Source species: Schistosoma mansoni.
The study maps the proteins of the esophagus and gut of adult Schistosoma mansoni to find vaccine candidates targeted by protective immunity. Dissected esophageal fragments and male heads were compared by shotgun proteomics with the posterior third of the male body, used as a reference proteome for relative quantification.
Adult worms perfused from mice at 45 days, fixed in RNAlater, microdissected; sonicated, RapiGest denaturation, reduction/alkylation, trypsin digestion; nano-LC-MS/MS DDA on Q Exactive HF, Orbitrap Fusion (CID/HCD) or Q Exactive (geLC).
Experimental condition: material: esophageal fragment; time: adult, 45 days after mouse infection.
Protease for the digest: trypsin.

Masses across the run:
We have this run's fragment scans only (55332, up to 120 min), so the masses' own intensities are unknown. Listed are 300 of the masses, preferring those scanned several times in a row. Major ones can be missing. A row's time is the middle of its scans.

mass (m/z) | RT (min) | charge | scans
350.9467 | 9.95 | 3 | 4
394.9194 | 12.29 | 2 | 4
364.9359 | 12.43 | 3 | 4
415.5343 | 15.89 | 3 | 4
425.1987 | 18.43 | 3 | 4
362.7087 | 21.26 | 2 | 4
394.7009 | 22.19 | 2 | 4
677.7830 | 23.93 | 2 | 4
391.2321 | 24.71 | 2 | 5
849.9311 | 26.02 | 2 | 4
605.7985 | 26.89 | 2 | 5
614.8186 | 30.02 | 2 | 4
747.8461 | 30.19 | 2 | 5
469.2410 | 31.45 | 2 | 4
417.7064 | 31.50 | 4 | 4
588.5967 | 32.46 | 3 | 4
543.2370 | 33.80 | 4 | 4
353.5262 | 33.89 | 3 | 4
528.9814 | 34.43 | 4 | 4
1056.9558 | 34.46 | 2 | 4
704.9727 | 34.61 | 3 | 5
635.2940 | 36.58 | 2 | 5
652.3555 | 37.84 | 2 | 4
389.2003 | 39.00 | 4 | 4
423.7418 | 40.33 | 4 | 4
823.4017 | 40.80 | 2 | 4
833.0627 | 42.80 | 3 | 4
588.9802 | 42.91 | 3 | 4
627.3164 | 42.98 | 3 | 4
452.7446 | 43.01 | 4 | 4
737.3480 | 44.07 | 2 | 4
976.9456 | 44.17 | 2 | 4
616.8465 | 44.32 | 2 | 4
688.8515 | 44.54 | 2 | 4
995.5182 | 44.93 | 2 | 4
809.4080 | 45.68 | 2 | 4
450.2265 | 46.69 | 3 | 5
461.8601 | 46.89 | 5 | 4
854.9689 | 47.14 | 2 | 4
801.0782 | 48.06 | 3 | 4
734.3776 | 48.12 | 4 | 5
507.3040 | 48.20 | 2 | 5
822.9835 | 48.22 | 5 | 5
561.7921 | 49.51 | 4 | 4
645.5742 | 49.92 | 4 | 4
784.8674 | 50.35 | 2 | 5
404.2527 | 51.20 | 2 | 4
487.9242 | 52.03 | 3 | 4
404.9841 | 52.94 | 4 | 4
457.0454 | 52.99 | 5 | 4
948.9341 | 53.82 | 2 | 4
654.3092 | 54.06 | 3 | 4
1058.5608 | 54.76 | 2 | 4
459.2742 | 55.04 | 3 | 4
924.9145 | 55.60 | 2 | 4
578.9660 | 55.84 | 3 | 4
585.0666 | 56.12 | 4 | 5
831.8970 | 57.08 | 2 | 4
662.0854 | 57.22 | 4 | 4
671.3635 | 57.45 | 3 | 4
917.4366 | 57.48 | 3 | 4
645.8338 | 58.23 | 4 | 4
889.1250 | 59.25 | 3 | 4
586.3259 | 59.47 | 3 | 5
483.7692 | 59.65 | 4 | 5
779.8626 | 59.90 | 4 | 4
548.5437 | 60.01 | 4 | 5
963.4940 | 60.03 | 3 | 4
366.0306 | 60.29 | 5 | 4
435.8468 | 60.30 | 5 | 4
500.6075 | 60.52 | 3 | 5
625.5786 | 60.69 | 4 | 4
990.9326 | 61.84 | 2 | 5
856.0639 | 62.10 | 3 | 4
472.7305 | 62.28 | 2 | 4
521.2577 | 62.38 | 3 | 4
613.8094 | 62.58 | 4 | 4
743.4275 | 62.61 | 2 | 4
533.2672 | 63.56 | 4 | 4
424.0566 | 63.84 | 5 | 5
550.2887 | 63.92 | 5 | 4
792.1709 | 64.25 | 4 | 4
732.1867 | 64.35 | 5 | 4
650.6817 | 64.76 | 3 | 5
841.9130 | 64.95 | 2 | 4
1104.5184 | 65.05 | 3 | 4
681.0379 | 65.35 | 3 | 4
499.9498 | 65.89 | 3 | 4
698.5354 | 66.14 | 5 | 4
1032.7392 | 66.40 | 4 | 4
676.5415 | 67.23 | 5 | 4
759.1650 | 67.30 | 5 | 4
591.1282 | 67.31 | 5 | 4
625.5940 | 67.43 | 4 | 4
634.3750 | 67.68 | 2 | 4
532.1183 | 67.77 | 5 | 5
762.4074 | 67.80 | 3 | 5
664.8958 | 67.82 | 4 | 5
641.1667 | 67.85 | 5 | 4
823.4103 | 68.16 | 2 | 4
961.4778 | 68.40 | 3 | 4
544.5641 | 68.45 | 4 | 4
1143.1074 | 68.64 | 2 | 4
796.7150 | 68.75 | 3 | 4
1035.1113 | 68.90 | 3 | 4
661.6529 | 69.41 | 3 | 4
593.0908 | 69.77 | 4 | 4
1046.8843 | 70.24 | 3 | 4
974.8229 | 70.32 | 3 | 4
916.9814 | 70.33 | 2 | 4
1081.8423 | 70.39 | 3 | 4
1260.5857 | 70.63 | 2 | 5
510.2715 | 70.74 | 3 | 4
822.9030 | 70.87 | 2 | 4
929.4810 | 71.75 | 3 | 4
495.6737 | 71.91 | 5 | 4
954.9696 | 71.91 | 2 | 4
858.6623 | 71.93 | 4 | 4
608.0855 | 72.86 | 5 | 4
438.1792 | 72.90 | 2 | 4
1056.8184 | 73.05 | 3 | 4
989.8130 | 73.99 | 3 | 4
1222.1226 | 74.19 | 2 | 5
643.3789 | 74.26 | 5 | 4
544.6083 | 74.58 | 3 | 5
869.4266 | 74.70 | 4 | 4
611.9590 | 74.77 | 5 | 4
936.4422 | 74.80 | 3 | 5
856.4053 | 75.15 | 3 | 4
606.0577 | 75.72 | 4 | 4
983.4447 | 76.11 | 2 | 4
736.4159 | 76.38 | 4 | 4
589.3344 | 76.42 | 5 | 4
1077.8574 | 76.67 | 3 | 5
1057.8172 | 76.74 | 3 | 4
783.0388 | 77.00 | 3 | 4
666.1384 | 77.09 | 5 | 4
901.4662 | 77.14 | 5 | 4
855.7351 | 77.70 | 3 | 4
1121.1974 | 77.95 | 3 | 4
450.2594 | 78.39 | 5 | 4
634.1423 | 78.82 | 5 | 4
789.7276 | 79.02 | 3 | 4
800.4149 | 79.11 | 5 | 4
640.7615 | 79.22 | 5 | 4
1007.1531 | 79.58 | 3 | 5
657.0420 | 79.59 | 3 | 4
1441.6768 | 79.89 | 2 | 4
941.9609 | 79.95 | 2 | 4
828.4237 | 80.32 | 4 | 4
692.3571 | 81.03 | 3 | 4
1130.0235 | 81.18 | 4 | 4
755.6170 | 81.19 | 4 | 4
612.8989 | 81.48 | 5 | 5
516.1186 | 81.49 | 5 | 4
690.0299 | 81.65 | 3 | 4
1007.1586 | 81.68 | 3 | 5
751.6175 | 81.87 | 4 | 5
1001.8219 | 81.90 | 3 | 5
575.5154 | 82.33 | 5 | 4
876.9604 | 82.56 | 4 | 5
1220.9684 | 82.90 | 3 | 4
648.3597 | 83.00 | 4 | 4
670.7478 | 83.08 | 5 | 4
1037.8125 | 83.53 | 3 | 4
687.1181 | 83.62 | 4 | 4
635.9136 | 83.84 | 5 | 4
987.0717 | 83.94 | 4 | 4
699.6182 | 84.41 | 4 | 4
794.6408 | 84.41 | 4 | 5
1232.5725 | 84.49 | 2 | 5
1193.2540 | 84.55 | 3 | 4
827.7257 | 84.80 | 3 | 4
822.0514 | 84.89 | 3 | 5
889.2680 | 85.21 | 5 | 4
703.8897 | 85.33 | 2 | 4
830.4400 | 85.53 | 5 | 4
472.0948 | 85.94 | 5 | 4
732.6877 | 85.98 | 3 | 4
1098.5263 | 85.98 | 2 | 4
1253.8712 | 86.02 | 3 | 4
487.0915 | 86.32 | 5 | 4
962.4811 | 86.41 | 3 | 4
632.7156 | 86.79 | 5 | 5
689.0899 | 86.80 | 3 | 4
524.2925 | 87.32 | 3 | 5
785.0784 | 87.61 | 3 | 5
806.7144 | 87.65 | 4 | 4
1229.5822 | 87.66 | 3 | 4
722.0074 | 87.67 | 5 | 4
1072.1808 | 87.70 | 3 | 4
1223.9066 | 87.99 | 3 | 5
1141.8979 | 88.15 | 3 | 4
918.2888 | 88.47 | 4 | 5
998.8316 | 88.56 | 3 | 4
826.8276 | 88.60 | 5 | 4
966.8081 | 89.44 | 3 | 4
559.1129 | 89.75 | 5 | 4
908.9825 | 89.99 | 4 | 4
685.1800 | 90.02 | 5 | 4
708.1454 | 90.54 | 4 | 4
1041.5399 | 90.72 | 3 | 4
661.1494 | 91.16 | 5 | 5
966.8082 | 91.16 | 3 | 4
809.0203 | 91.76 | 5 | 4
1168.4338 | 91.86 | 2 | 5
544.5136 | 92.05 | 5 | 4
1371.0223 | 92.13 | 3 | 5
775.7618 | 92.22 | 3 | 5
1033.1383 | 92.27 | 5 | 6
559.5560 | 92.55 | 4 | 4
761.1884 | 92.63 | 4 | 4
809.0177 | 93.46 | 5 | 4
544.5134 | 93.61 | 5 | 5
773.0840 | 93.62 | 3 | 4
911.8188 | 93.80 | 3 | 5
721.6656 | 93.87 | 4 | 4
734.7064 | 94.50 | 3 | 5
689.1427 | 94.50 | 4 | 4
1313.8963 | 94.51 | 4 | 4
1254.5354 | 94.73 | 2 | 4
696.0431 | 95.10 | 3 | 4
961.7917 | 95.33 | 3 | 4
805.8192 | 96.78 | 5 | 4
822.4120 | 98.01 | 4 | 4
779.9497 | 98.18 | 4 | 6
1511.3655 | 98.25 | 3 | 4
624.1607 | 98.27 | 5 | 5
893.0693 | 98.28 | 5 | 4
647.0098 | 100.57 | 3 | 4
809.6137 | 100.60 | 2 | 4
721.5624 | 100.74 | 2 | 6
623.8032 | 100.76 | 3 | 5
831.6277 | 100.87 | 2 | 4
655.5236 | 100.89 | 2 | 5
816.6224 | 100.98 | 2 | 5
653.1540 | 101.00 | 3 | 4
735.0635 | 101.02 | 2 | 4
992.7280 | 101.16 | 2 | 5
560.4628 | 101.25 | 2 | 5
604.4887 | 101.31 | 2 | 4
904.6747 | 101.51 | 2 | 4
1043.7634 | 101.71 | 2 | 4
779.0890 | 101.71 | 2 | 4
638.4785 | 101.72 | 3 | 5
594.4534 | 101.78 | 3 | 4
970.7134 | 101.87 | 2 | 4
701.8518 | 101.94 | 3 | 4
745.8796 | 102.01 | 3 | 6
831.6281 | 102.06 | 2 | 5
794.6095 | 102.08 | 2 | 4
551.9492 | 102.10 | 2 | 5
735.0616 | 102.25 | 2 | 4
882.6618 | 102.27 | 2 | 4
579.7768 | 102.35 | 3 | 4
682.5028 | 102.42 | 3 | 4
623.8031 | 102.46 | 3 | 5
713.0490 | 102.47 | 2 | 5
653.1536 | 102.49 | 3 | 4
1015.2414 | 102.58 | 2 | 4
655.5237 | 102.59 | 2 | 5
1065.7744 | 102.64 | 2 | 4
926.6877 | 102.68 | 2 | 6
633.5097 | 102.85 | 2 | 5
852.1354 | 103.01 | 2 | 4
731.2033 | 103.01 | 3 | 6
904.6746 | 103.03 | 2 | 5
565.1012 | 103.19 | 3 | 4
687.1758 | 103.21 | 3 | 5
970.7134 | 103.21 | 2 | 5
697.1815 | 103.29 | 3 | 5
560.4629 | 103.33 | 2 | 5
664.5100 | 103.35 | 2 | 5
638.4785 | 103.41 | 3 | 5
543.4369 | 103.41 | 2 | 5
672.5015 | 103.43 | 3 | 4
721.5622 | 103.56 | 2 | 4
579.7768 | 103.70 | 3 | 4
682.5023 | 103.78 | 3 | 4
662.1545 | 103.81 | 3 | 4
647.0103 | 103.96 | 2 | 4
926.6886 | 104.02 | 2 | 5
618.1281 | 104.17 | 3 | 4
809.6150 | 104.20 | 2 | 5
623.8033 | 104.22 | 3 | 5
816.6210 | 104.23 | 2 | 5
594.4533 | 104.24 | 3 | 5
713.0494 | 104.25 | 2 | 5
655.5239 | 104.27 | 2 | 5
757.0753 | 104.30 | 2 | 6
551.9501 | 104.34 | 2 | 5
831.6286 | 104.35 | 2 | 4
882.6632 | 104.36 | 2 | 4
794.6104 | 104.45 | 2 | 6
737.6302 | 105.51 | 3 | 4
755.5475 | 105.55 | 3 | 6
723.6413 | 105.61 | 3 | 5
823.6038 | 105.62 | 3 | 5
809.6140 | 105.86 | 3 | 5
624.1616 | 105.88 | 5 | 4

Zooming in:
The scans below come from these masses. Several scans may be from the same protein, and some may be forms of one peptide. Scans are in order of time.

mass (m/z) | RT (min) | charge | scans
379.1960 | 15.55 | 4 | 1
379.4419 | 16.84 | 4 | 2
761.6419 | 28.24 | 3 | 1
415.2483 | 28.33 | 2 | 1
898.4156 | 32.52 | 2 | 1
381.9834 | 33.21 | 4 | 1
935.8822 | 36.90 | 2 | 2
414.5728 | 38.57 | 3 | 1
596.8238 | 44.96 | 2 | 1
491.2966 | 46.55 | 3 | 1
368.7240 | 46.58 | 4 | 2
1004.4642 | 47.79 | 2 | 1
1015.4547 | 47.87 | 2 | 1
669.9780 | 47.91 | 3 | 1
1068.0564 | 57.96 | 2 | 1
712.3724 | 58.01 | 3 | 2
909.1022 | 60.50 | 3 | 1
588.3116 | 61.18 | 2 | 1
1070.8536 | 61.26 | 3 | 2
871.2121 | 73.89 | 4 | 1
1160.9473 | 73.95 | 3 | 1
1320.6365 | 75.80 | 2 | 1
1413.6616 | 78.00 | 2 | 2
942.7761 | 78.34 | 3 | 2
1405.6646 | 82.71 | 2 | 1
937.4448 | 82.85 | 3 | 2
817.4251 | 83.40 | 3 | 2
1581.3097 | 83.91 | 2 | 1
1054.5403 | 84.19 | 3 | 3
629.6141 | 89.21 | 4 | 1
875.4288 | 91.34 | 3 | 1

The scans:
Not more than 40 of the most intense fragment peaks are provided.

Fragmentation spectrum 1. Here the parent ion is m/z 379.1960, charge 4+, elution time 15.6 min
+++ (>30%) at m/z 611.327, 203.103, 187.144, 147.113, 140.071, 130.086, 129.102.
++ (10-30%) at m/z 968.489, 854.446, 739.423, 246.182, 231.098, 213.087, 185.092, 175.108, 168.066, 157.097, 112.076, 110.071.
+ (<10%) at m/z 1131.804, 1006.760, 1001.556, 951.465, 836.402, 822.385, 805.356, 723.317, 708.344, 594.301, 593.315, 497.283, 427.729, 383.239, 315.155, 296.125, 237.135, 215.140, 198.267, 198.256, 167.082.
Interpreted peaks:
130.09	y1-NH3
187.14	TL-CO internal
129.10	y1-H2O
203.10	b2
147.11	y1
611.33	y5
185.09	b2-H2O
175.11	a2
110.07	imm(H)
968.49	y8
739.42	y6
246.18	y2
213.09	TE-H2O internal
854.45	y7
231.10	TE internal
383.24	y3
237.14	HV internal
215.14	TL internal
594.30	y5-NH3
497.28	y4
951.47	y8-NH3
427.73	y7++
Rank 1: TTETLNDKNNHVK [99%]
Source protein: 200-kDa GPI-anchored surface glycoprotein (A0A3Q0KCT5)

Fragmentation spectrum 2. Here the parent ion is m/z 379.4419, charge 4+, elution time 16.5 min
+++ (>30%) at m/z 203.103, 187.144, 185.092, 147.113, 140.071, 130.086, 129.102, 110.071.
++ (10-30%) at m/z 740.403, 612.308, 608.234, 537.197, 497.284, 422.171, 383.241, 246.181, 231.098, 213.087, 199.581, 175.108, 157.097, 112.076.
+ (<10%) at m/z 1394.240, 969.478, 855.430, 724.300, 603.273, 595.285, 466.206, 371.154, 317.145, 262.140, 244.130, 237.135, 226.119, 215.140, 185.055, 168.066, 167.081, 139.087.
Against scan 1, the neutral mass is about 0.98 Da heavier. Recurring here: that scan's b2, y1, y2, y3 and y4. Moved by the same mass: that scan's y5 to 612.31, y6 to 740.40, y7 to 855.43, y8 to 969.48.
Interpreted peaks:
130.09	y1-NH3
129.10	y1-H2O
187.14	TL-CO internal
203.10	b2
147.11	y1
110.07	imm(H)
185.09	b2-H2O
612.31	y5
175.11	a2
246.18	y2
383.24	y3
213.09	TE-H2O internal
497.28	y4
231.10	TE internal
740.40	y6
466.21	N(deam)NHV internal
215.14	TL internal
237.14	HV internal
855.43	y7
969.48	y8
595.29	y5-NH3
244.13	DK internal
Rank 1: TTETLNDKN(deam)NHVK [95%] or TTETLNDKNN(deam)HVK [5%]
Same sequence; the site is what is uncertain.
Source protein: 200-kDa GPI-anchored surface glycoprotein (A0A3Q0KCT5)

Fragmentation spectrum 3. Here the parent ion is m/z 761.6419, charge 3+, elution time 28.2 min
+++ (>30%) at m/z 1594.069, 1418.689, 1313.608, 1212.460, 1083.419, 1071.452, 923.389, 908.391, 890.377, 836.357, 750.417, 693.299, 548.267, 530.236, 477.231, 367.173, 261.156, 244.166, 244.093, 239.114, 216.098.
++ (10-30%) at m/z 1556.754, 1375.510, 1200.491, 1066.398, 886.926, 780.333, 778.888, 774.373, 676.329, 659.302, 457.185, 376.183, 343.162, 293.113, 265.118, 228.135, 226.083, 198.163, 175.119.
Interpreted peaks:
908.39	b7
1083.42	y9
693.30	b5
923.39	y8
477.23	y4
530.24	b4
261.16	y2
367.17	b3
239.11	b2
548.27	y5
890.38	b7-H2O
1071.45	b8
216.10	SQ internal
1212.46	y10
836.36	y7
780.33	b6
1200.49	b9
376.18	y3
293.11	YE internal
659.30	y6-NH3
1066.40	y9-NH3
676.33	y6
265.12	YE-CO internal
Rank 1: THQYYSQYEC(cam)SC(cam)QATDNK [99%]
Source protein: 200-kDa GPI-anchored surface glycoprotein (A0A3Q0KCT5)

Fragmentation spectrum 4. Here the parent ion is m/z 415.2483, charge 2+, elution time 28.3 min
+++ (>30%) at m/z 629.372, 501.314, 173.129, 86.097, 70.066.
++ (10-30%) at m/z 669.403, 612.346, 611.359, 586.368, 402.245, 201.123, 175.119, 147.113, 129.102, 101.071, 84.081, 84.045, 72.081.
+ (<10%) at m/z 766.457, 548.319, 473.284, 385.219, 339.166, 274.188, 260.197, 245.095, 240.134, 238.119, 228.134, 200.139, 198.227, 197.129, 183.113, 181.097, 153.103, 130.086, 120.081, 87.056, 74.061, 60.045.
Interpreted peaks:
173.13	a2
629.37	y5
501.31	y4
86.10	imm(L/I)
101.07	imm(Q)
175.12	y1
402.25	y3
612.35	y5-NH3
201.12	b2
72.08	imm(V)
84.05	imm(Q-NH3)
183.11	b2-H2O
385.22	y3-NH3
274.19	y2
228.13	QV internal
200.14	QV-CO internal
60.05	a1
Rank 1: SLQVQVR [99%]
Source protein: 200-kDa GPI-anchored surface glycoprotein (A0A3Q0KCT5)

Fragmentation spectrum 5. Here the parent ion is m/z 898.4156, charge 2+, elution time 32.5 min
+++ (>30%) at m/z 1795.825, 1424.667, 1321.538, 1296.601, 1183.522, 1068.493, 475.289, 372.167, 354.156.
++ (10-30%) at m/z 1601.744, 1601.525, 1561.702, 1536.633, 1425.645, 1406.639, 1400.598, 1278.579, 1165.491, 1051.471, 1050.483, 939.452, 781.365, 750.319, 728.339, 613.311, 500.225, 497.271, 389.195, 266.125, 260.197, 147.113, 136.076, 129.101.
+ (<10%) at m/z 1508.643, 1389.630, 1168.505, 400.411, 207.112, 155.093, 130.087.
Interpreted peaks:
1296.60	y11
1321.54	b11
372.17	b3
1183.52	y10
1795.83	prec
1424.67	y12
475.29	y4
1068.49	y9
354.16	b3-H2O
500.23	b4
266.13	HQ internal
1536.63	b13
260.20	y2
147.11	y1
129.10	y1-H2O
781.37	y13++
939.45	y8
1051.47	y9-NH3
728.34	b6
613.31	b5
136.08	imm(Y)
1050.48	y9-H2O
130.09	y1-NH3
1508.64	a13
207.11	a2
Rank 1: AYHQLDENNVDSQLK, carrying a sodium ion in place of a proton (+21.982 Da) at an undetermined site [90%]
Source protein: 200-kDa GPI-anchored surface glycoprotein (A0A3Q0KCT5)

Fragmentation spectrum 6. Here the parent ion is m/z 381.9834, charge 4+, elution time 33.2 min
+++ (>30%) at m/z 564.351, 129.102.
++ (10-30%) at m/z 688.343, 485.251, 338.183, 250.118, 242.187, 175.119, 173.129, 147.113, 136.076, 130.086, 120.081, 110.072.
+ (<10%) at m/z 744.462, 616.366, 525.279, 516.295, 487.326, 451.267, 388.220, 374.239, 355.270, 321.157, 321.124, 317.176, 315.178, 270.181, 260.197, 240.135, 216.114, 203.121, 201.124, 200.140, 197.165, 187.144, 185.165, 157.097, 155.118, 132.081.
Interpreted peaks:
129.10	y1-H2O
147.11	y1
130.09	y1-NH3
242.19	b2
270.18	b5++
355.27	b3
260.20	y2
616.37	y5
744.46	y6
487.33	y4
374.24	y3
Rank 1: IKLPSNQKEINLK [99%]
Source protein: 200-kDa GPI-anchored surface glycoprotein (A0A3Q0KCT5)

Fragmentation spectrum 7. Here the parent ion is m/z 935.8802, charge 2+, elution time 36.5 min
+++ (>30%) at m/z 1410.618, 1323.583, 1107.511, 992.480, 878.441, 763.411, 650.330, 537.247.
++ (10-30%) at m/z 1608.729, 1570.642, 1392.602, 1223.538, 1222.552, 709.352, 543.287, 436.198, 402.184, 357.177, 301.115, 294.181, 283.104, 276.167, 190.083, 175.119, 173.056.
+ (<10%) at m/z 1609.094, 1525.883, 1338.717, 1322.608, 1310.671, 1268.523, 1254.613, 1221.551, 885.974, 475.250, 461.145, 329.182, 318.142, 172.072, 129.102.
Interpreted peaks:
537.25	y4
1107.51	y9
650.33	y5
992.48	y8
878.44	y7
1410.62	y12
763.41	y6
1323.58	y11
436.20	y3
175.12	y1
301.12	b3
1570.64	y13
173.06	b2
283.10	b3-H2O
276.17	y2
1392.60	y12-H2O
461.15	b4
Rank 1: DGQC(cam)STDN(deam)NDIITC(cam)TR [90%] or DGQC(cam)STDNN(deam)DIITC(cam)TR [10%]
Same sequence; the site is what is uncertain.
Source protein: 200-kDa GPI-anchored surface glycoprotein (A0A3Q0KCT5)

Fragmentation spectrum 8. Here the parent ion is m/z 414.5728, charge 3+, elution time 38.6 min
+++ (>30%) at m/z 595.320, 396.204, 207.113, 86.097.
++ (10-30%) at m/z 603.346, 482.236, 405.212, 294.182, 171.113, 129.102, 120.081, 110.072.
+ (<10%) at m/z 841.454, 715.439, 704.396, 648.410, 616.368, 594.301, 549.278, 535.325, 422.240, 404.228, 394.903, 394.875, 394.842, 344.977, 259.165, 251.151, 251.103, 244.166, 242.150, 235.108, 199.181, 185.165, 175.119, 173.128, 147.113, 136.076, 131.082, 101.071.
Interpreted peaks:
86.10	imm(L/I)
120.08	imm(F)
110.07	imm(H)
129.10	y1-H2O
405.21	y3-NH3
294.18	y2
147.11	y1
594.30	b5
535.33	y4
251.15	IH internal
101.07	imm(Q)
242.15	QI internal
131.08	a1
422.24	y3
244.17	a2
648.41	y5
404.23	y3-H2O
Rank 1: (cam)-TIHGQIIQFK [40%] or TIH(cam)GQIIQFK [30%]
Same sequence; the site is what is uncertain.
Source protein: 200-kDa GPI-anchored surface glycoprotein (A0A3Q0KCT5), if the peptide is right

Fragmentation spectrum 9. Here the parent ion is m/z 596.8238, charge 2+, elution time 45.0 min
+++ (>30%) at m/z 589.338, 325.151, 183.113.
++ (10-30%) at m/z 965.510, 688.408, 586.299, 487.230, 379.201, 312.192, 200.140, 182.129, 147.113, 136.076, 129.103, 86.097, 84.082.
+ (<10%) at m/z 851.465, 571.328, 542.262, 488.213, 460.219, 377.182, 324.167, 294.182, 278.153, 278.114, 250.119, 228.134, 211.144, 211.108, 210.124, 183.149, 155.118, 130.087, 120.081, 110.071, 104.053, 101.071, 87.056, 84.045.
Interpreted peaks:
589.34	y5
325.15	b3-NH3
379.20	y3
200.14	a2
86.10	imm(L/I)
688.41	y6
586.30	b5-H2O
965.51	y8
312.19	PIT internal
129.10	y1-H2O
147.11	y1
136.08	imm(Y)
487.23	b4-H2O
84.08	imm(K-NH3)
84.05	imm(Q-NH3)
294.18	PIT-H2O internal
278.15	y2
211.11	b2-NH3
377.18	VNY internal
571.33	y5-H2O
101.07	a1
87.06	imm(N)
488.21	b4-NH3
250.12	NY-CO internal
130.09	y1-NH3
278.11	NY internal
851.47	y7
228.13	b2
211.14	PI internal
324.17	b3-H2O
210.12	b2-H2O
104.05	imm(M)
183.15	PI-CO internal
Rank 1: QVNYVPITMK [99%]
Source protein: 200-kDa GPI-anchored surface glycoprotein (A0A3Q0KCT5)

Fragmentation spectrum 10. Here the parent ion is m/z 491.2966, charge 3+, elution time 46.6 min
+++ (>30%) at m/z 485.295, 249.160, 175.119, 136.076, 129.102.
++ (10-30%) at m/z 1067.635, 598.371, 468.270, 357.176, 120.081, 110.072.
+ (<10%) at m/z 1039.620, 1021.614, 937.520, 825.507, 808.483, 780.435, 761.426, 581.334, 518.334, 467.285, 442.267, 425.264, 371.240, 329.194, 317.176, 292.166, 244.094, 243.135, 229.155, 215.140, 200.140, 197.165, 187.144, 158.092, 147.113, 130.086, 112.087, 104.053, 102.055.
Interpreted peaks:
136.08	imm(Y)
485.30	y4
175.12	y1
249.16	a2
468.27	y4-NH3
1067.64	y9
357.18	IEN internal
292.17	YK internal
102.06	imm(E)
937.52	y8-NH3
112.09	imm(R-NH3)
808.48	y7-NH3
518.33	b4
244.09	EN internal
158.09	y1-NH3
761.43	b6
215.14	IE-CO internal
243.14	IE internal
825.51	y7
467.29	y4-H2O
Rank 1: LYKIENLLPGRR [99%]
Source protein: 200-kDa GPI-anchored surface glycoprotein (A0A3Q0KCT5)

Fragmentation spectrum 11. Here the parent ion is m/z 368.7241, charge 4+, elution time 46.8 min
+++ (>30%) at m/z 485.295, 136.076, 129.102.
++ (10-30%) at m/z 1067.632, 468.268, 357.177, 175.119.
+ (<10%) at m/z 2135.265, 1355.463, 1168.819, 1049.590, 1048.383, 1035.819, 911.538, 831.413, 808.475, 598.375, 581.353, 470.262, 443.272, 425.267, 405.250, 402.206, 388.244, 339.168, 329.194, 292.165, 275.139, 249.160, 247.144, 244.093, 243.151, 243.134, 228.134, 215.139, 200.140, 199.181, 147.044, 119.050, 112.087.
The same neutral mass as scan 10, at another charge and at about the same time. Shared peaks include that scan's y1, y4 and y9.
Interpreted peaks:
136.08	imm(Y)
485.30	y4
175.12	y1
468.27	y4-NH3
357.18	IEN internal
1067.63	y9
598.38	y5
112.09	imm(R-NH3)
249.16	a2
200.14	NL-CO internal
581.35	y5-NH3
470.26	IENL internal
244.09	EN internal
215.14	IE-CO internal
292.17	YK internal
405.25	b3
243.13	IE internal
228.13	NL internal
243.15	y4++
339.17	IEN-H2O internal
388.24	y3
808.48	y7-NH3
Rank 1: LYKIENLLPGRR [90%]
Source protein: 200-kDa GPI-anchored surface glycoprotein (A0A3Q0KCT5)

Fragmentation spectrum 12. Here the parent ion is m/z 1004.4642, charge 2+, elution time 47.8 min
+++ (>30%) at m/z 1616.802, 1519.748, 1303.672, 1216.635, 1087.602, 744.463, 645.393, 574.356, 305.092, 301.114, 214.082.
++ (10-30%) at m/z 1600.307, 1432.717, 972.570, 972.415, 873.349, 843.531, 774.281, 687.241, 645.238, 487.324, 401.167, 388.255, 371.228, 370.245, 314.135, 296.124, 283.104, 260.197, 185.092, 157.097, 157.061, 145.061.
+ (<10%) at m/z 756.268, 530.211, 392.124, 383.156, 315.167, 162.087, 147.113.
Interpreted peaks:
1303.67	y12
1616.80	y15
645.39	y6
744.46	y7
574.36	y5
1087.60	y10
1519.75	y14
305.09	b3
1216.64	y11
972.57	y9
388.26	y3
843.53	y8
487.32	y4
260.20	y2
371.23	y3-NH3
370.25	y3-H2O
296.12	PSE-H2O internal
401.17	SPSE internal
645.24	PSESED internal
145.06	b2
185.09	SP internal
314.14	PSE internal
1432.72	y13
157.10	SP-CO internal
687.24	b7-H2O
530.21	PSESE internal
147.11	y1
392.12	b4
315.17	SVQ internal
Rank 1: SGC(cam)SPSESEDEVVASVQLK [99%]
Source protein: 200-kDa GPI-anchored surface glycoprotein (A0A3Q0KCT5)

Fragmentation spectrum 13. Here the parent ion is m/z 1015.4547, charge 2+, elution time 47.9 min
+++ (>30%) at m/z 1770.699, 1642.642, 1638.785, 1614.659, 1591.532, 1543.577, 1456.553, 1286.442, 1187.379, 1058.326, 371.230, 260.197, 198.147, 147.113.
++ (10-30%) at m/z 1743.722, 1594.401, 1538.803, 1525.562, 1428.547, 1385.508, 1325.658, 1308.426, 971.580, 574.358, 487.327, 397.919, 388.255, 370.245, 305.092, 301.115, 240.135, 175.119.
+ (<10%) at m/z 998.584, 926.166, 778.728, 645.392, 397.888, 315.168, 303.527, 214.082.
Against scan 12, this peptide measures about 21.98 Da heavier. Shared peaks include scan 12's b3, y1, y2, y3, y4, y5 and y6. Shifted by that mass: that scan's y12 to 1325.66, y15 to 1638.79.
Interpreted peaks:
1638.79	y15
1642.64	b16
1286.44	b12
1456.55	b14
260.20	y2
1543.58	b15
1770.70	b17
1058.33	b10
1614.66	a16
371.23	y3-NH3
147.11	y1
1187.38	b11
1525.56	b15-H2O
370.25	y3-H2O
1428.55	a14
305.09	b3
487.33	y4
1385.51	b13
388.26	y3
1325.66	y12
574.36	y5
645.39	y6
315.17	SVQ internal
Rank 1: SGC(cam)SPSESEDEVVASVQLK and a sodium ion in place of a proton (+21.982 Da), position not fixed by the fragments [90%]
Source protein: 200-kDa GPI-anchored surface glycoprotein (A0A3Q0KCT5)

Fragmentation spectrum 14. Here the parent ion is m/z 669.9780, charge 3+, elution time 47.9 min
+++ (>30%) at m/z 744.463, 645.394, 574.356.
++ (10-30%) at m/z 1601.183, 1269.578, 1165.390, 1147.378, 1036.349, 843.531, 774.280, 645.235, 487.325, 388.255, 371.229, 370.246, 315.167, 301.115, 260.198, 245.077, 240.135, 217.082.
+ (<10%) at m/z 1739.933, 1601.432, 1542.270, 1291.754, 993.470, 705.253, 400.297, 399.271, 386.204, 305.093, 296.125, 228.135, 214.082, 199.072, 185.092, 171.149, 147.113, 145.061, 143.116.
The same neutral mass as scan 12, at another charge and at about the same time. Shared peaks include scan 12's y1, y2, y3, y4, y5, y6, y7 and y8.
Interpreted peaks:
645.39	y6
744.46	y7
574.36	y5
1165.39	b11
774.28	b8-H2O
645.24	PSESED internal
843.53	y8
245.08	ED internal
388.26	y3
1036.35	b10
1147.38	b11-H2O
217.08	SE internal
487.33	y4
371.23	y3-NH3
315.17	SVQ internal
370.25	y3-H2O
260.20	y2
199.07	SE-H2O internal
228.14	VQ internal
386.20	ASVQ internal
705.25	b7
147.11	y1
305.09	b3
185.09	SP internal
145.06	b2
Rank 1: SGC(cam)SPSESEDEVVASVQLK [99%]
Source protein: 200-kDa GPI-anchored surface glycoprotein (A0A3Q0KCT5)

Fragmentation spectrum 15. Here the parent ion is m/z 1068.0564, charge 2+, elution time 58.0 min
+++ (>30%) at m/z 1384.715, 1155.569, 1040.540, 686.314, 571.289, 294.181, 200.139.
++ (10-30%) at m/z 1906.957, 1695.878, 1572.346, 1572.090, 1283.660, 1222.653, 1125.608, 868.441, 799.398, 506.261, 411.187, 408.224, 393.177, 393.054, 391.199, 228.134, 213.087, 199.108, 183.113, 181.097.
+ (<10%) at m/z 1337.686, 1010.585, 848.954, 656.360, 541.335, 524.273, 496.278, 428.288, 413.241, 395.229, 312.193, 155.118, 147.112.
Interpreted peaks:
1155.57	y10
1040.54	y9
200.14	a2
571.29	y4
294.18	y2
686.31	y5
1384.72	y12
1283.66	y11
408.22	y3
411.19	PDPT internal
213.09	PD internal
799.40	y6
228.13	b2
199.11	PT internal
181.10	PT-H2O internal
391.20	y3-NH3
541.34	PTITK internal
524.27	PDPTI internal
413.24	PTIT internal
656.36	PTITKN(deam) internal
147.11	y1
312.19	PTI internal
Rank 1: NIPDPTITKN(deam)GLAIDYNFK [99%]
Source protein: 200-kDa GPI-anchored surface glycoprotein (A0A3Q0KCT5)

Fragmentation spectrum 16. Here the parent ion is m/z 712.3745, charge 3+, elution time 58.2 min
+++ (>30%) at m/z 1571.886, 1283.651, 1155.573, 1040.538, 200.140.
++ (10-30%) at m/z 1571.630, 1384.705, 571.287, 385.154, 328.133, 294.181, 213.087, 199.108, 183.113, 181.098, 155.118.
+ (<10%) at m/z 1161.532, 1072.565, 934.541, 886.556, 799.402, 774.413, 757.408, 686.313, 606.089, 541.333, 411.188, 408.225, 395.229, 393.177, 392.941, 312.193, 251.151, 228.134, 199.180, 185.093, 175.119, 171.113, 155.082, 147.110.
Same neutral mass as scan 15, in a different charge state and at about the same time. The peaks in common include scan 15's y3, y4, y5, y6, y9, y10, y11 and y12.
Interpreted peaks:
200.14	a2
1155.57	y10
1040.54	y9
1283.65	y11
571.29	y4
1384.71	y12
213.09	PD internal
294.18	y2
199.11	PT internal
181.10	PT-H2O internal
147.11	y1
185.09	PD-CO internal
686.31	y5
799.40	y6
408.23	y3
228.13	b2
774.41	b15-NH3++
541.33	PTITK internal
411.19	PDPT internal
171.11	GL internal
312.19	PTI internal
Rank 1: NIPDPTITKN(deam)GLAIDYNFK [99%]
Source protein: 200-kDa GPI-anchored surface glycoprotein (A0A3Q0KCT5)

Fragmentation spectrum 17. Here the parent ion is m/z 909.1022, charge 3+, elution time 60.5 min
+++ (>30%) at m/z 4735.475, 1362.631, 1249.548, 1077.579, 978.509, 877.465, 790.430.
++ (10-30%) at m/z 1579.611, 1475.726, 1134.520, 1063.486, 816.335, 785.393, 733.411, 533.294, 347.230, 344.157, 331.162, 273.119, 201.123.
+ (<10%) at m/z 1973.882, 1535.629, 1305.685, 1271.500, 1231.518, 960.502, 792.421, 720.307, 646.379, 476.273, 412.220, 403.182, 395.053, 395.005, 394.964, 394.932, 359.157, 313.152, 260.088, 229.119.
Interpreted peaks:
978.51	y10
790.43	y8
877.47	y9
1077.58	y11
533.29	y5
816.34	b8
201.12	SI internal
733.41	y7
347.23	y3
331.16	a4
1305.69	y13
1535.63	b15
229.12	VE internal
359.16	b4
646.38	y6
476.27	y4
403.18	SSID internal
260.09	b3
960.50	y10-H2O
Rank 1: SDGVEDNVESTSSIDLVTSGSLGETVK [99%]
Source protein: 200-kDa GPI-anchored surface glycoprotein (A0A3Q0KCT5)
Likely also present: SGQAILDAYDYQAFTR [z=2] - b3 273.12, b4 344.16, y6 785.39, y8 1063.49, y9 1134.52, y10 1249.55, y11 1362.63, y12 1475.73

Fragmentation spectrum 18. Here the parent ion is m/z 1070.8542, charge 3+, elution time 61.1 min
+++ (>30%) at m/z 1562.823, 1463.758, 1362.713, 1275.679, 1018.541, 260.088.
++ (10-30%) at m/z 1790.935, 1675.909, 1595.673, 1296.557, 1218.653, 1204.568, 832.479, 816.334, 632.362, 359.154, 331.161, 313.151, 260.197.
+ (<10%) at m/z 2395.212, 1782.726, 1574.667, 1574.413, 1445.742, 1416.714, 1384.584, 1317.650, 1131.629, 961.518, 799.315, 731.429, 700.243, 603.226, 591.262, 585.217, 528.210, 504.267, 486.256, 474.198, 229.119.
Against scan 17, the neutral mass is about 485.26 Da heavier. Shared peaks include scan 17's b3, b4 and b8. Shifted by that mass: scan 17's y3 to 832.48 (y7 here), y4 to 961.52 (y8 here), y5 to 1018.54 (y9 here), y6 to 1131.63 (y10 here), y7 to 1218.65 (y11 here).
Interpreted peaks:
1463.76	y14
1362.71	y13
1562.82	y15
260.09	b3
1018.54	y9
1275.68	y12
1790.94	y17
331.16	a4
632.36	y5
260.20	y2
1675.91	y16
832.48	y7
816.33	b8
359.15	b4
1218.65	y11
700.24	b7-NH3
1445.74	y14-H2O
799.32	b8-NH3
504.27	y4
1131.63	y10
731.43	y6
229.12	VE internal
961.52	y8
486.26	y4-H2O
2395.21	y23
603.23	b6
585.22	b6-H2O
Rank 1: SDGVEDNVESTSSIDLVTSGSLGETVKEDIK [99%]
Source protein: 200-kDa GPI-anchored surface glycoprotein (A0A3Q0KCT5)

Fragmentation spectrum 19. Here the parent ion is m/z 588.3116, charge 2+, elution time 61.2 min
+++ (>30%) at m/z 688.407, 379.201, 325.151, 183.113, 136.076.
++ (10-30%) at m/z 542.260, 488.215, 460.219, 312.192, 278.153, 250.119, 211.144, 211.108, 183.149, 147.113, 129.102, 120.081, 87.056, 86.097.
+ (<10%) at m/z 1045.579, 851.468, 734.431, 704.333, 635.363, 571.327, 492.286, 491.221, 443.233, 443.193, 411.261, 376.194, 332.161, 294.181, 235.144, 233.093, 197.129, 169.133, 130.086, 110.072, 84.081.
Against scan 9, the neutral mass is about 17.02 Da lighter. The peaks in common include that scan's y1, y2, y3, y6 and y7. Shifted by that mass: that scan's b2 to 211.11.
Interpreted peaks:
325.15	b3
136.08	imm(Y)
379.20	y3
688.41	y6
183.11	a2
312.19	PIT internal
460.22	a4
211.11	b2
86.10	imm(L/I)
147.11	y1
488.22	b4
87.06	imm(N)
129.10	y1-H2O
278.15	y2
211.14	PI internal
183.15	PI-CO internal
84.08	imm(K-NH3)
294.18	PIT-H2O internal
851.47	y7
443.23	PITM internal
492.29	y4
571.33	y5-H2O
169.13	VP-CO internal
197.13	VP internal
130.09	y1-NH3
411.26	VPIT internal
Rank 1: (pyro)-QVNYVPITMK [99%]
Source protein: 200-kDa GPI-anchored surface glycoprotein (A0A3Q0KCT5)
Likely also present: RLHVEVPVDPVYKPEDLFVNVDSNR [z=5] - y3 376.19, y4 491.22, b5 635.36, y6 704.33, b6 734.43, b9 1045.58

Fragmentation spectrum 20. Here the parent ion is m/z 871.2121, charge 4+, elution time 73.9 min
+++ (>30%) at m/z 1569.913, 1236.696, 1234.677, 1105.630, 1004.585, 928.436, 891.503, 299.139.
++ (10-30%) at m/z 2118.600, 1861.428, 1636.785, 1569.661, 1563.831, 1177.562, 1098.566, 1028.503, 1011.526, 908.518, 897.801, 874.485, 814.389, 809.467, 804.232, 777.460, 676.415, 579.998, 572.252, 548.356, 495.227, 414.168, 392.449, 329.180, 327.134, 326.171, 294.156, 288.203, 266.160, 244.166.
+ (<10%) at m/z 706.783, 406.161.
Interpreted peaks:
1105.63	y9
891.50	y7
299.14	a2
1004.59	y8
676.42	y5
548.36	y4
414.17	b3
327.13	b2
572.25	PSC(cam)LN internal
329.18	SLQ internal
777.46	y6
874.49	y7-NH3
288.20	y2
Rank 1: YYSLQVQVRPSQIPSC(cam)LNLETLNTQFILR as its M+1 isotope [20%] or YYSLQ(deam)VQVRPSQIPSC(cam)LNLETLNTQFILR [20%] or YYSLQVQ(deam)VRPSQIPSC(cam)LNLETLNTQFILR [20%] or YYSLQVQVRPSQ(deam)IPSC(cam)LNLETLNTQFILR [20%]
The 1 Da shift has two readings: isotope or deamidation.
Source protein: 200-kDa GPI-anchored surface glycoprotein (A0A3Q0KCT5), if the peptide is right

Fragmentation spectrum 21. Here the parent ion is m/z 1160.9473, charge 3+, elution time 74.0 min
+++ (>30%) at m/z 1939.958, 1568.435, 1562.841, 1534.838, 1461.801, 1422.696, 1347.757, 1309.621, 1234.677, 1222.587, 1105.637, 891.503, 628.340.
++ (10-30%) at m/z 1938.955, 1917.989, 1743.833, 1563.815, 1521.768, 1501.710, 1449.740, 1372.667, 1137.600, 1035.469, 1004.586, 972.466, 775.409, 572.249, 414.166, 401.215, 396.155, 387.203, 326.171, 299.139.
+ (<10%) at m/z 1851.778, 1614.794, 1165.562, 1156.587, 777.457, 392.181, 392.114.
Interpreted peaks:
1234.68	b10
1105.64	y9
1534.84	a13
1461.80	y12
1562.84	b13
1347.76	y11
891.50	y7
1137.60	b9
299.14	a2
1004.59	y8
572.25	PSC(cam)LN internal
414.17	b3
396.16	b3-H2O
1449.74	b12
777.46	y6
Rank 1: YYSLQVQVRPSQIPSC(cam)LNLETLNTQFILR [90%]
Source protein: 200-kDa GPI-anchored surface glycoprotein (A0A3Q0KCT5)

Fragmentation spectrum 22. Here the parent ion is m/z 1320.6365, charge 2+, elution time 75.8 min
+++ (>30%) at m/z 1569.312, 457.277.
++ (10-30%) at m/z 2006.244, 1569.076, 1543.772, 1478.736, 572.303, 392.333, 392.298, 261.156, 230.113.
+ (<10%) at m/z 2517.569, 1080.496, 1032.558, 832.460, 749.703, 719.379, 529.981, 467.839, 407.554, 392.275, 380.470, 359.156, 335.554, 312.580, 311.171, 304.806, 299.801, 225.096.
Interpreted peaks:
457.28	y4
230.11	b2
261.16	y2
572.30	y5
719.38	y6
832.46	y7
311.17	PVN internal
359.16	b3
Rank 1: TQEAQSGPLWYAM(ox)ESLIFDPVNK [90%]
Source protein: 200-kDa GPI-anchored surface glycoprotein (A0A3Q0KCT5)

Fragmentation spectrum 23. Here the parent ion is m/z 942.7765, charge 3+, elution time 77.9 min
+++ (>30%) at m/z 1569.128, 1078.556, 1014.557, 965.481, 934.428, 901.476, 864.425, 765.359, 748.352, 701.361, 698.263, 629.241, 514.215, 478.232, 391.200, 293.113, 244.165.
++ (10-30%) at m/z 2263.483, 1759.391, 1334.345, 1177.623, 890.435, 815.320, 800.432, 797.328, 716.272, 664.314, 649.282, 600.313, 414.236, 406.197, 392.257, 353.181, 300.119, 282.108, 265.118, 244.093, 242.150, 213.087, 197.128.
Interpreted peaks:
965.48	y8
1078.56	y9
765.36	y6
1014.56	y9-CH4SO
901.48	y8-CH4SO
701.36	y6-CH4SO
244.17	y2
864.43	y7
293.11	b2
391.20	y3
934.43	b7
514.22	PDSVD internal
629.24	PDSVDD internal
478.23	y4
748.35	b6
649.28	b5
664.31	y5
800.43	y7-CH4SO
414.24	y4-CH4SO
282.11	PDS-H2O internal
300.12	PDS internal
242.15	LQ internal
244.09	QD internal
406.20	b3
1177.62	y10
213.09	PD internal
265.12	a2
600.31	y5-CH4SO
Rank 1: YELQDVWPDSVDDSVITVTWSM(ox)PK [99%]
Source protein: 200-kDa GPI-anchored surface glycoprotein (A0A3Q0KCT5)

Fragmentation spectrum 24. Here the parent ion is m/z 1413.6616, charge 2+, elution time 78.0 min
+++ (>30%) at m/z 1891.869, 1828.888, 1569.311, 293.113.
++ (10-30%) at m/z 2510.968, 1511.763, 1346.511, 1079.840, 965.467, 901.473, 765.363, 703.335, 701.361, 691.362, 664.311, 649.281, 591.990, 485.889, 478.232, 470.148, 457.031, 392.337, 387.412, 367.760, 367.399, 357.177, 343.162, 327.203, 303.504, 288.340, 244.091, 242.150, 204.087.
Same neutral mass as scan 23, at another charge and at about the same time. Recurring here: that scan's b2, b5, y4, y5, y6 and y8.
Interpreted peaks:
1828.89	y17-CH4SO
293.11	b2
701.36	y6-CH4SO
765.36	y6
649.28	b5
965.47	y8
901.47	y8-CH4SO
664.31	y5
478.23	y4
327.20	y3-CH4SO
Rank 1: YELQDVWPDSVDDSVITVTWSM(ox)PK [90%]
Source protein: 200-kDa GPI-anchored surface glycoprotein (A0A3Q0KCT5)

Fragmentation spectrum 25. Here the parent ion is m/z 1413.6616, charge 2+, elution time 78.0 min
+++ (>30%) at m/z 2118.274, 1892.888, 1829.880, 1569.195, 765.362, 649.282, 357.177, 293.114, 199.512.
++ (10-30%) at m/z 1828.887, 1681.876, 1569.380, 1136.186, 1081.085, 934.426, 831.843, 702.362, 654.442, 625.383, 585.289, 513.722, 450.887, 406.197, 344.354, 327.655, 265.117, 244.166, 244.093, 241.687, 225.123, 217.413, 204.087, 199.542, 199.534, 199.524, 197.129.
The same precursor as scan 24 and at about the same time. Shared peaks include scan 24's b2, b5 and y6.
Interpreted peaks:
293.11	b2
1892.89	y17
357.18	LQD internal
765.36	y6
649.28	b5
1828.89	y17-CH4SO
406.20	b3
244.17	y2
934.43	b7
265.12	a2
Rank 1: YELQDVWPDSVDDSVITVTWSM(ox)PK [90%]
Source protein: 200-kDa GPI-anchored surface glycoprotein (A0A3Q0KCT5)

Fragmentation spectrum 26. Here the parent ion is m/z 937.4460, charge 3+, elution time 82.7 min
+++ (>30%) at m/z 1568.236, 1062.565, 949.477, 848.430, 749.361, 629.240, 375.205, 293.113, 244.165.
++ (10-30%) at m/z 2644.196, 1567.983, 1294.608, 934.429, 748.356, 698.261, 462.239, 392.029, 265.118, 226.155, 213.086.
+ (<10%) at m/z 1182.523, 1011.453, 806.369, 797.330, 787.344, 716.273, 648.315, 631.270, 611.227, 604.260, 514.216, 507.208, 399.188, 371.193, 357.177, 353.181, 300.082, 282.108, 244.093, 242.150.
Relative to scan 23, the neutral mass is about 15.99 Da lighter. The peaks in common include scan 23's b2, b6, b7 and y2. Moved by the same mass: scan 23's y3 to 375.21, y4 to 462.24, y5 to 648.32, y6 to 749.36, y7 to 848.43.
Interpreted peaks:
1062.57	y9
244.17	y2
949.48	y8
749.36	y6
629.24	PDSVDD internal
293.11	b2
375.21	y3
848.43	y7
462.24	y4
226.16	y2-H2O
934.43	b7
213.09	PD internal
748.36	b6
265.12	a2
648.32	y5
353.18	ELQ-H2O internal
399.19	PDSV internal
244.09	QD internal
514.22	PDSVD internal
631.27	b5-H2O
242.15	LQ internal
357.18	LQD internal
371.19	ELQ internal
Rank 1: YELQDVWPDSVDDSVITVTWSMPK [90%]
Source protein: 200-kDa GPI-anchored surface glycoprotein (A0A3Q0KCT5)

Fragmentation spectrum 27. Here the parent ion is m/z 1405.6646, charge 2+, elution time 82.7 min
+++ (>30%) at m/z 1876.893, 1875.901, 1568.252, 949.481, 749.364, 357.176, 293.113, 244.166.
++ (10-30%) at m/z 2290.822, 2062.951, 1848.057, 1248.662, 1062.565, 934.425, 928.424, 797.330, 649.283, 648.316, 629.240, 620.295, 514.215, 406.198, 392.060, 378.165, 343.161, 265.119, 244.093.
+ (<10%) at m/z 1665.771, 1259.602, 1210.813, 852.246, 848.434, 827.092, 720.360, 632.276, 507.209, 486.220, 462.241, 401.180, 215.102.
The same neutral mass as scan 26, in a different charge state and at about the same time. The peaks in common include scan 26's b7, y2, y4, y5, y6, y7, y8 and y9.
Interpreted peaks:
1876.89	y17
293.11	b2
749.36	y6
357.18	LQD internal
244.17	y2
949.48	y8
649.28	b5
343.16	QDV internal
648.32	y5
1062.57	y9
1248.66	y11
934.43	b7
244.09	QD internal
514.22	PDSVD internal
406.20	b3
629.24	PDSVDD internal
265.12	a2
401.18	DVW internal
486.22	ELQD internal
1259.60	y22++
462.24	y4
848.43	y7
215.10	DV internal
Rank 1: YELQDVWPDSVDDSVITVTWSMPK [99%]
Source protein: 200-kDa GPI-anchored surface glycoprotein (A0A3Q0KCT5)

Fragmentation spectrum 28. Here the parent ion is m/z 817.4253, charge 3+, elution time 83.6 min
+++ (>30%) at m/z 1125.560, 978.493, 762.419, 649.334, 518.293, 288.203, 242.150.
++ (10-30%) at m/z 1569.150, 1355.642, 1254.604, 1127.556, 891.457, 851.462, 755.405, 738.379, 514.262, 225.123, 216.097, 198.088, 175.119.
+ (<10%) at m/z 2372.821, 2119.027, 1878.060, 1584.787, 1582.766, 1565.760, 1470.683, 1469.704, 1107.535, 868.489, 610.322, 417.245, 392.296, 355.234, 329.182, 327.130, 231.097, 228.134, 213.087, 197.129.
Interpreted peaks:
1125.56	y9
978.49	y8
649.33	y5
762.42	y6
242.15	b2
518.29	y4
288.20	y2
1254.60	y10
891.46	y7
175.12	y1
1355.64	y11
738.38	b7-NH3
755.41	b7
216.10	TN internal
851.46	b8-NH3
225.12	b2-NH3
198.09	TN-H2O internal
1469.70	y12
868.49	b8
228.13	IN internal
355.23	b3
1582.77	y13
231.10	TE internal
417.25	y3
329.18	LTN internal
1565.76	y13-NH3
213.09	TE-H2O internal
Rank 1: IQLTNQGIINTEFSEIMTELR [99%]
Source protein: 200-kDa GPI-anchored surface glycoprotein (A0A3Q0KCT5)

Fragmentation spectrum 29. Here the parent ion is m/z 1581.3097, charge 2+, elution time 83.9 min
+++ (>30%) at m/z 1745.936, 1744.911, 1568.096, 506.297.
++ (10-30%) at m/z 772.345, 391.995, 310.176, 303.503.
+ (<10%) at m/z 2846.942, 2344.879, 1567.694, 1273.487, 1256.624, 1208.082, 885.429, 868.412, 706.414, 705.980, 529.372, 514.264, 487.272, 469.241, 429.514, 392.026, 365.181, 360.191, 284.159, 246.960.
Interpreted peaks:
506.30	y4
1744.91	y16
310.18	y2
772.35	b7
514.26	b5
885.43	b8
868.41	b8-NH3
706.41	y6
360.19	PVY internal
Rank 1: TNANIEEISVQAFPGINVGSDLWSIPVYK [90%]
Source protein: 200-kDa GPI-anchored surface glycoprotein (A0A3Q0KCT5)

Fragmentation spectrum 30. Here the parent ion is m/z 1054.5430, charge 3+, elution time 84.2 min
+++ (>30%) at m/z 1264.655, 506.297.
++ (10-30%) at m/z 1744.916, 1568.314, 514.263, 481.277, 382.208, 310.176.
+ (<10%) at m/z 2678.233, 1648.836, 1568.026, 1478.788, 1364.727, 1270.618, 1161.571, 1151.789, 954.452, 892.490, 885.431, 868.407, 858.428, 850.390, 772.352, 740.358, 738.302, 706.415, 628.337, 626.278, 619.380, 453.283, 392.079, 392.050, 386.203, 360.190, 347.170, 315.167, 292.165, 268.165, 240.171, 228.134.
The same neutral mass as scan 29, at another charge and at about the same time. Recurring here: that scan's b5, b7, b8, y2, y4, y6 and y16.
Interpreted peaks:
506.30	y4
1264.66	y11
310.18	y2
1744.92	y16
481.28	PGINV internal
382.21	PGIN internal
514.26	b5
892.49	y7
706.42	y6
954.45	b9-H2O
885.43	b8
1270.62	b12
772.35	b7
868.41	b8-NH3
619.38	y5
360.19	PVY internal
292.17	y2-H2O
228.13	NI internal
315.17	SVQ internal
386.20	SVQA internal
347.17	QAF internal
268.17	PGI internal
626.28	b6-NH3
Rank 1: TNANIEEISVQAFPGINVGSDLWSIPVYK [90%]
Source protein: 200-kDa GPI-anchored surface glycoprotein (A0A3Q0KCT5)

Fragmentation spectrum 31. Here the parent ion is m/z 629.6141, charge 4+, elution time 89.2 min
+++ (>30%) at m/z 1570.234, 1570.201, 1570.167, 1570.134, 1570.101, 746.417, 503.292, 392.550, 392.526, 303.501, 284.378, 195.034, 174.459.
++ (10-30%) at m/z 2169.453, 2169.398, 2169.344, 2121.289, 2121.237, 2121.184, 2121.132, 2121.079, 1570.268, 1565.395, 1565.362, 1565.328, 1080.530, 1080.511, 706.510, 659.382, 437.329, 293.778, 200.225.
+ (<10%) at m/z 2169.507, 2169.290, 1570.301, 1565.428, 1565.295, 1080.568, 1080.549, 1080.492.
Interpreted peaks:
503.29	y4
746.42	y7
659.38	y6
Rank 1: SPSVIRDIFRALIITSSGVNTIR [60%]
Source protein: 200-kDa GPI-anchored surface glycoprotein (A0A3Q0KCT5), if the peptide is right

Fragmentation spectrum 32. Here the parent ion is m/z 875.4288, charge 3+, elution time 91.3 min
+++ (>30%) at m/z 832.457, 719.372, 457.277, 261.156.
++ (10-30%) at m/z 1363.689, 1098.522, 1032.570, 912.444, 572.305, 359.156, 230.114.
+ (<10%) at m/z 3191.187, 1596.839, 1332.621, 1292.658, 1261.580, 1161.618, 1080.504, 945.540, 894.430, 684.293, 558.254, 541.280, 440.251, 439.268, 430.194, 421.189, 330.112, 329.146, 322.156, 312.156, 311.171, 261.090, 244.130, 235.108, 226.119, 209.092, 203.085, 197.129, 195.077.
Relative to scan 22, this peptide measures about 15.99 Da lighter. Recurring here: that scan's b2, b3, y2, y4, y5, y6 and y7.
Interpreted peaks:
457.28	y4
719.37	y6
832.46	y7
261.16	y2
572.31	y5
912.44	b9
1032.57	y9
230.11	b2
1098.52	b10
1363.69	y12
359.16	b3
945.54	y8
311.17	PVN internal
1332.62	b12
312.16	DPV internal
894.43	b9-H2O
1292.66	y11
261.09	ME internal
440.25	y4-NH3
197.13	PV internal
558.25	b5
203.09	AM internal
430.19	b4
244.13	y2-NH3
329.15	QEA internal
1261.58	b11
439.27	y4-H2O
235.11	YA internal
1080.50	b10-H2O
684.29	b7-H2O
421.19	WYA internal
1161.62	y10
Rank 1: TQEAQSGPLWYAMESLIFDPVNK [99%]
Source protein: 200-kDa GPI-anchored surface glycoprotein (A0A3Q0KCT5)

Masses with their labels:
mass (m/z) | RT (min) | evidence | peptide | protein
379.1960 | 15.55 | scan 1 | TTETLNDKNNHVK | 200-kDa GPI-anchored surface glycoprotein (A0A3Q0KCT5)
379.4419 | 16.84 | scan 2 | TTETLNDKN(deam)NHVK (site uncertain) | 200-kDa GPI-anchored surface glycoprotein (A0A3Q0KCT5)
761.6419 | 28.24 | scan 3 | THQYYSQYEC(cam)SC(cam)QATDNK | 200-kDa GPI-anchored surface glycoprotein (A0A3Q0KCT5)
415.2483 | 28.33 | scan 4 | SLQVQVR | 200-kDa GPI-anchored surface glycoprotein (A0A3Q0KCT5)
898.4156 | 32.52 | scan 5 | AYHQLDENNVDSQLK plus a sodium ion in place of a proton (+21.982 Da), site not determined | 200-kDa GPI-anchored surface glycoprotein (A0A3Q0KCT5)
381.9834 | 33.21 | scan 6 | IKLPSNQKEINLK | 200-kDa GPI-anchored surface glycoprotein (A0A3Q0KCT5)
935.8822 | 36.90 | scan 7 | DGQC(cam)STDN(deam)NDIITC(cam)TR (site uncertain) | 200-kDa GPI-anchored surface glycoprotein (A0A3Q0KCT5)
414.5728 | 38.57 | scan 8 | (cam)-TIHGQIIQFK (only a guess) | 200-kDa GPI-anchored surface glycoprotein (A0A3Q0KCT5), if the peptide is right
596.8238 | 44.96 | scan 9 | QVNYVPITMK | 200-kDa GPI-anchored surface glycoprotein (A0A3Q0KCT5)
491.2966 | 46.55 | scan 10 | LYKIENLLPGRR | 200-kDa GPI-anchored surface glycoprotein (A0A3Q0KCT5)
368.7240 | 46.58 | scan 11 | LYKIENLLPGRR | 200-kDa GPI-anchored surface glycoprotein (A0A3Q0KCT5)
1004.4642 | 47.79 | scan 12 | SGC(cam)SPSESEDEVVASVQLK | 200-kDa GPI-anchored surface glycoprotein (A0A3Q0KCT5)
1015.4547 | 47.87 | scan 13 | SGC(cam)SPSESEDEVVASVQLK plus a sodium ion in place of a proton (+21.982 Da), site not determined | 200-kDa GPI-anchored surface glycoprotein (A0A3Q0KCT5)
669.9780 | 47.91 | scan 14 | SGC(cam)SPSESEDEVVASVQLK | 200-kDa GPI-anchored surface glycoprotein (A0A3Q0KCT5)
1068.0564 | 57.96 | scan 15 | NIPDPTITKN(deam)GLAIDYNFK | 200-kDa GPI-anchored surface glycoprotein (A0A3Q0KCT5)
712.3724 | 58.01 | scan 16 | NIPDPTITKN(deam)GLAIDYNFK | 200-kDa GPI-anchored surface glycoprotein (A0A3Q0KCT5)
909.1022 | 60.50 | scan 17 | SDGVEDNVESTSSIDLVTSGSLGETVK | 200-kDa GPI-anchored surface glycoprotein (A0A3Q0KCT5)
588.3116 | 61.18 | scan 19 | (pyro)-QVNYVPITMK | 200-kDa GPI-anchored surface glycoprotein (A0A3Q0KCT5)
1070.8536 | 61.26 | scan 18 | SDGVEDNVESTSSIDLVTSGSLGETVKEDIK | 200-kDa GPI-anchored surface glycoprotein (A0A3Q0KCT5)
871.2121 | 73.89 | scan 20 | YYSLQVQVRPSQIPSC(cam)LNLETLNTQFILR as its M+1 isotope (only a guess) | 200-kDa GPI-anchored surface glycoprotein (A0A3Q0KCT5), if the peptide is right
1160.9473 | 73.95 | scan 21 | YYSLQVQVRPSQIPSC(cam)LNLETLNTQFILR | 200-kDa GPI-anchored surface glycoprotein (A0A3Q0KCT5)
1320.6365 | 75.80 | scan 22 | TQEAQSGPLWYAM(ox)ESLIFDPVNK | 200-kDa GPI-anchored surface glycoprotein (A0A3Q0KCT5)
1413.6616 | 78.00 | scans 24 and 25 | YELQDVWPDSVDDSVITVTWSM(ox)PK | 200-kDa GPI-anchored surface glycoprotein (A0A3Q0KCT5)
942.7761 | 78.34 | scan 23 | YELQDVWPDSVDDSVITVTWSM(ox)PK | 200-kDa GPI-anchored surface glycoprotein (A0A3Q0KCT5)
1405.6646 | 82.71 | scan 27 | YELQDVWPDSVDDSVITVTWSMPK | 200-kDa GPI-anchored surface glycoprotein (A0A3Q0KCT5)
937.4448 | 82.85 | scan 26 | YELQDVWPDSVDDSVITVTWSMPK | 200-kDa GPI-anchored surface glycoprotein (A0A3Q0KCT5)
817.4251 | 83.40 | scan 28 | IQLTNQGIINTEFSEIMTELR | 200-kDa GPI-anchored surface glycoprotein (A0A3Q0KCT5)
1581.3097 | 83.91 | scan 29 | TNANIEEISVQAFPGINVGSDLWSIPVYK | 200-kDa GPI-anchored surface glycoprotein (A0A3Q0KCT5)
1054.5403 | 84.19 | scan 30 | TNANIEEISVQAFPGINVGSDLWSIPVYK | 200-kDa GPI-anchored surface glycoprotein (A0A3Q0KCT5)
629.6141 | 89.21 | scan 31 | SPSVIRDIFRALIITSSGVNTIR (uncertain) | 200-kDa GPI-anchored surface glycoprotein (A0A3Q0KCT5), if the peptide is right
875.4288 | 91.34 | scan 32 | TQEAQSGPLWYAMESLIFDPVNK | 200-kDa GPI-anchored surface glycoprotein (A0A3Q0KCT5)

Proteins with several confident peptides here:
- Scans 1, 2, 3, 4, 5, 6, 7, 9, 10, 11, 12, 13, 14, 15, 16, 17, 18, 19, 21, 22, 23, 24, 25, 26, 27, 28, 29, 30 and 32: 17 peptides of 200-kDa GPI-anchored surface glycoprotein (A0A3Q0KCT5). These scans cover residues 409-429, 445-462, 544-596, 640-654, 661-695, 721-751, 820-832, 928-946, 987-1015, 1029-1063 and 1144-1166 of its 1679 residues. Scans 8, 20 and 31 may belong here too.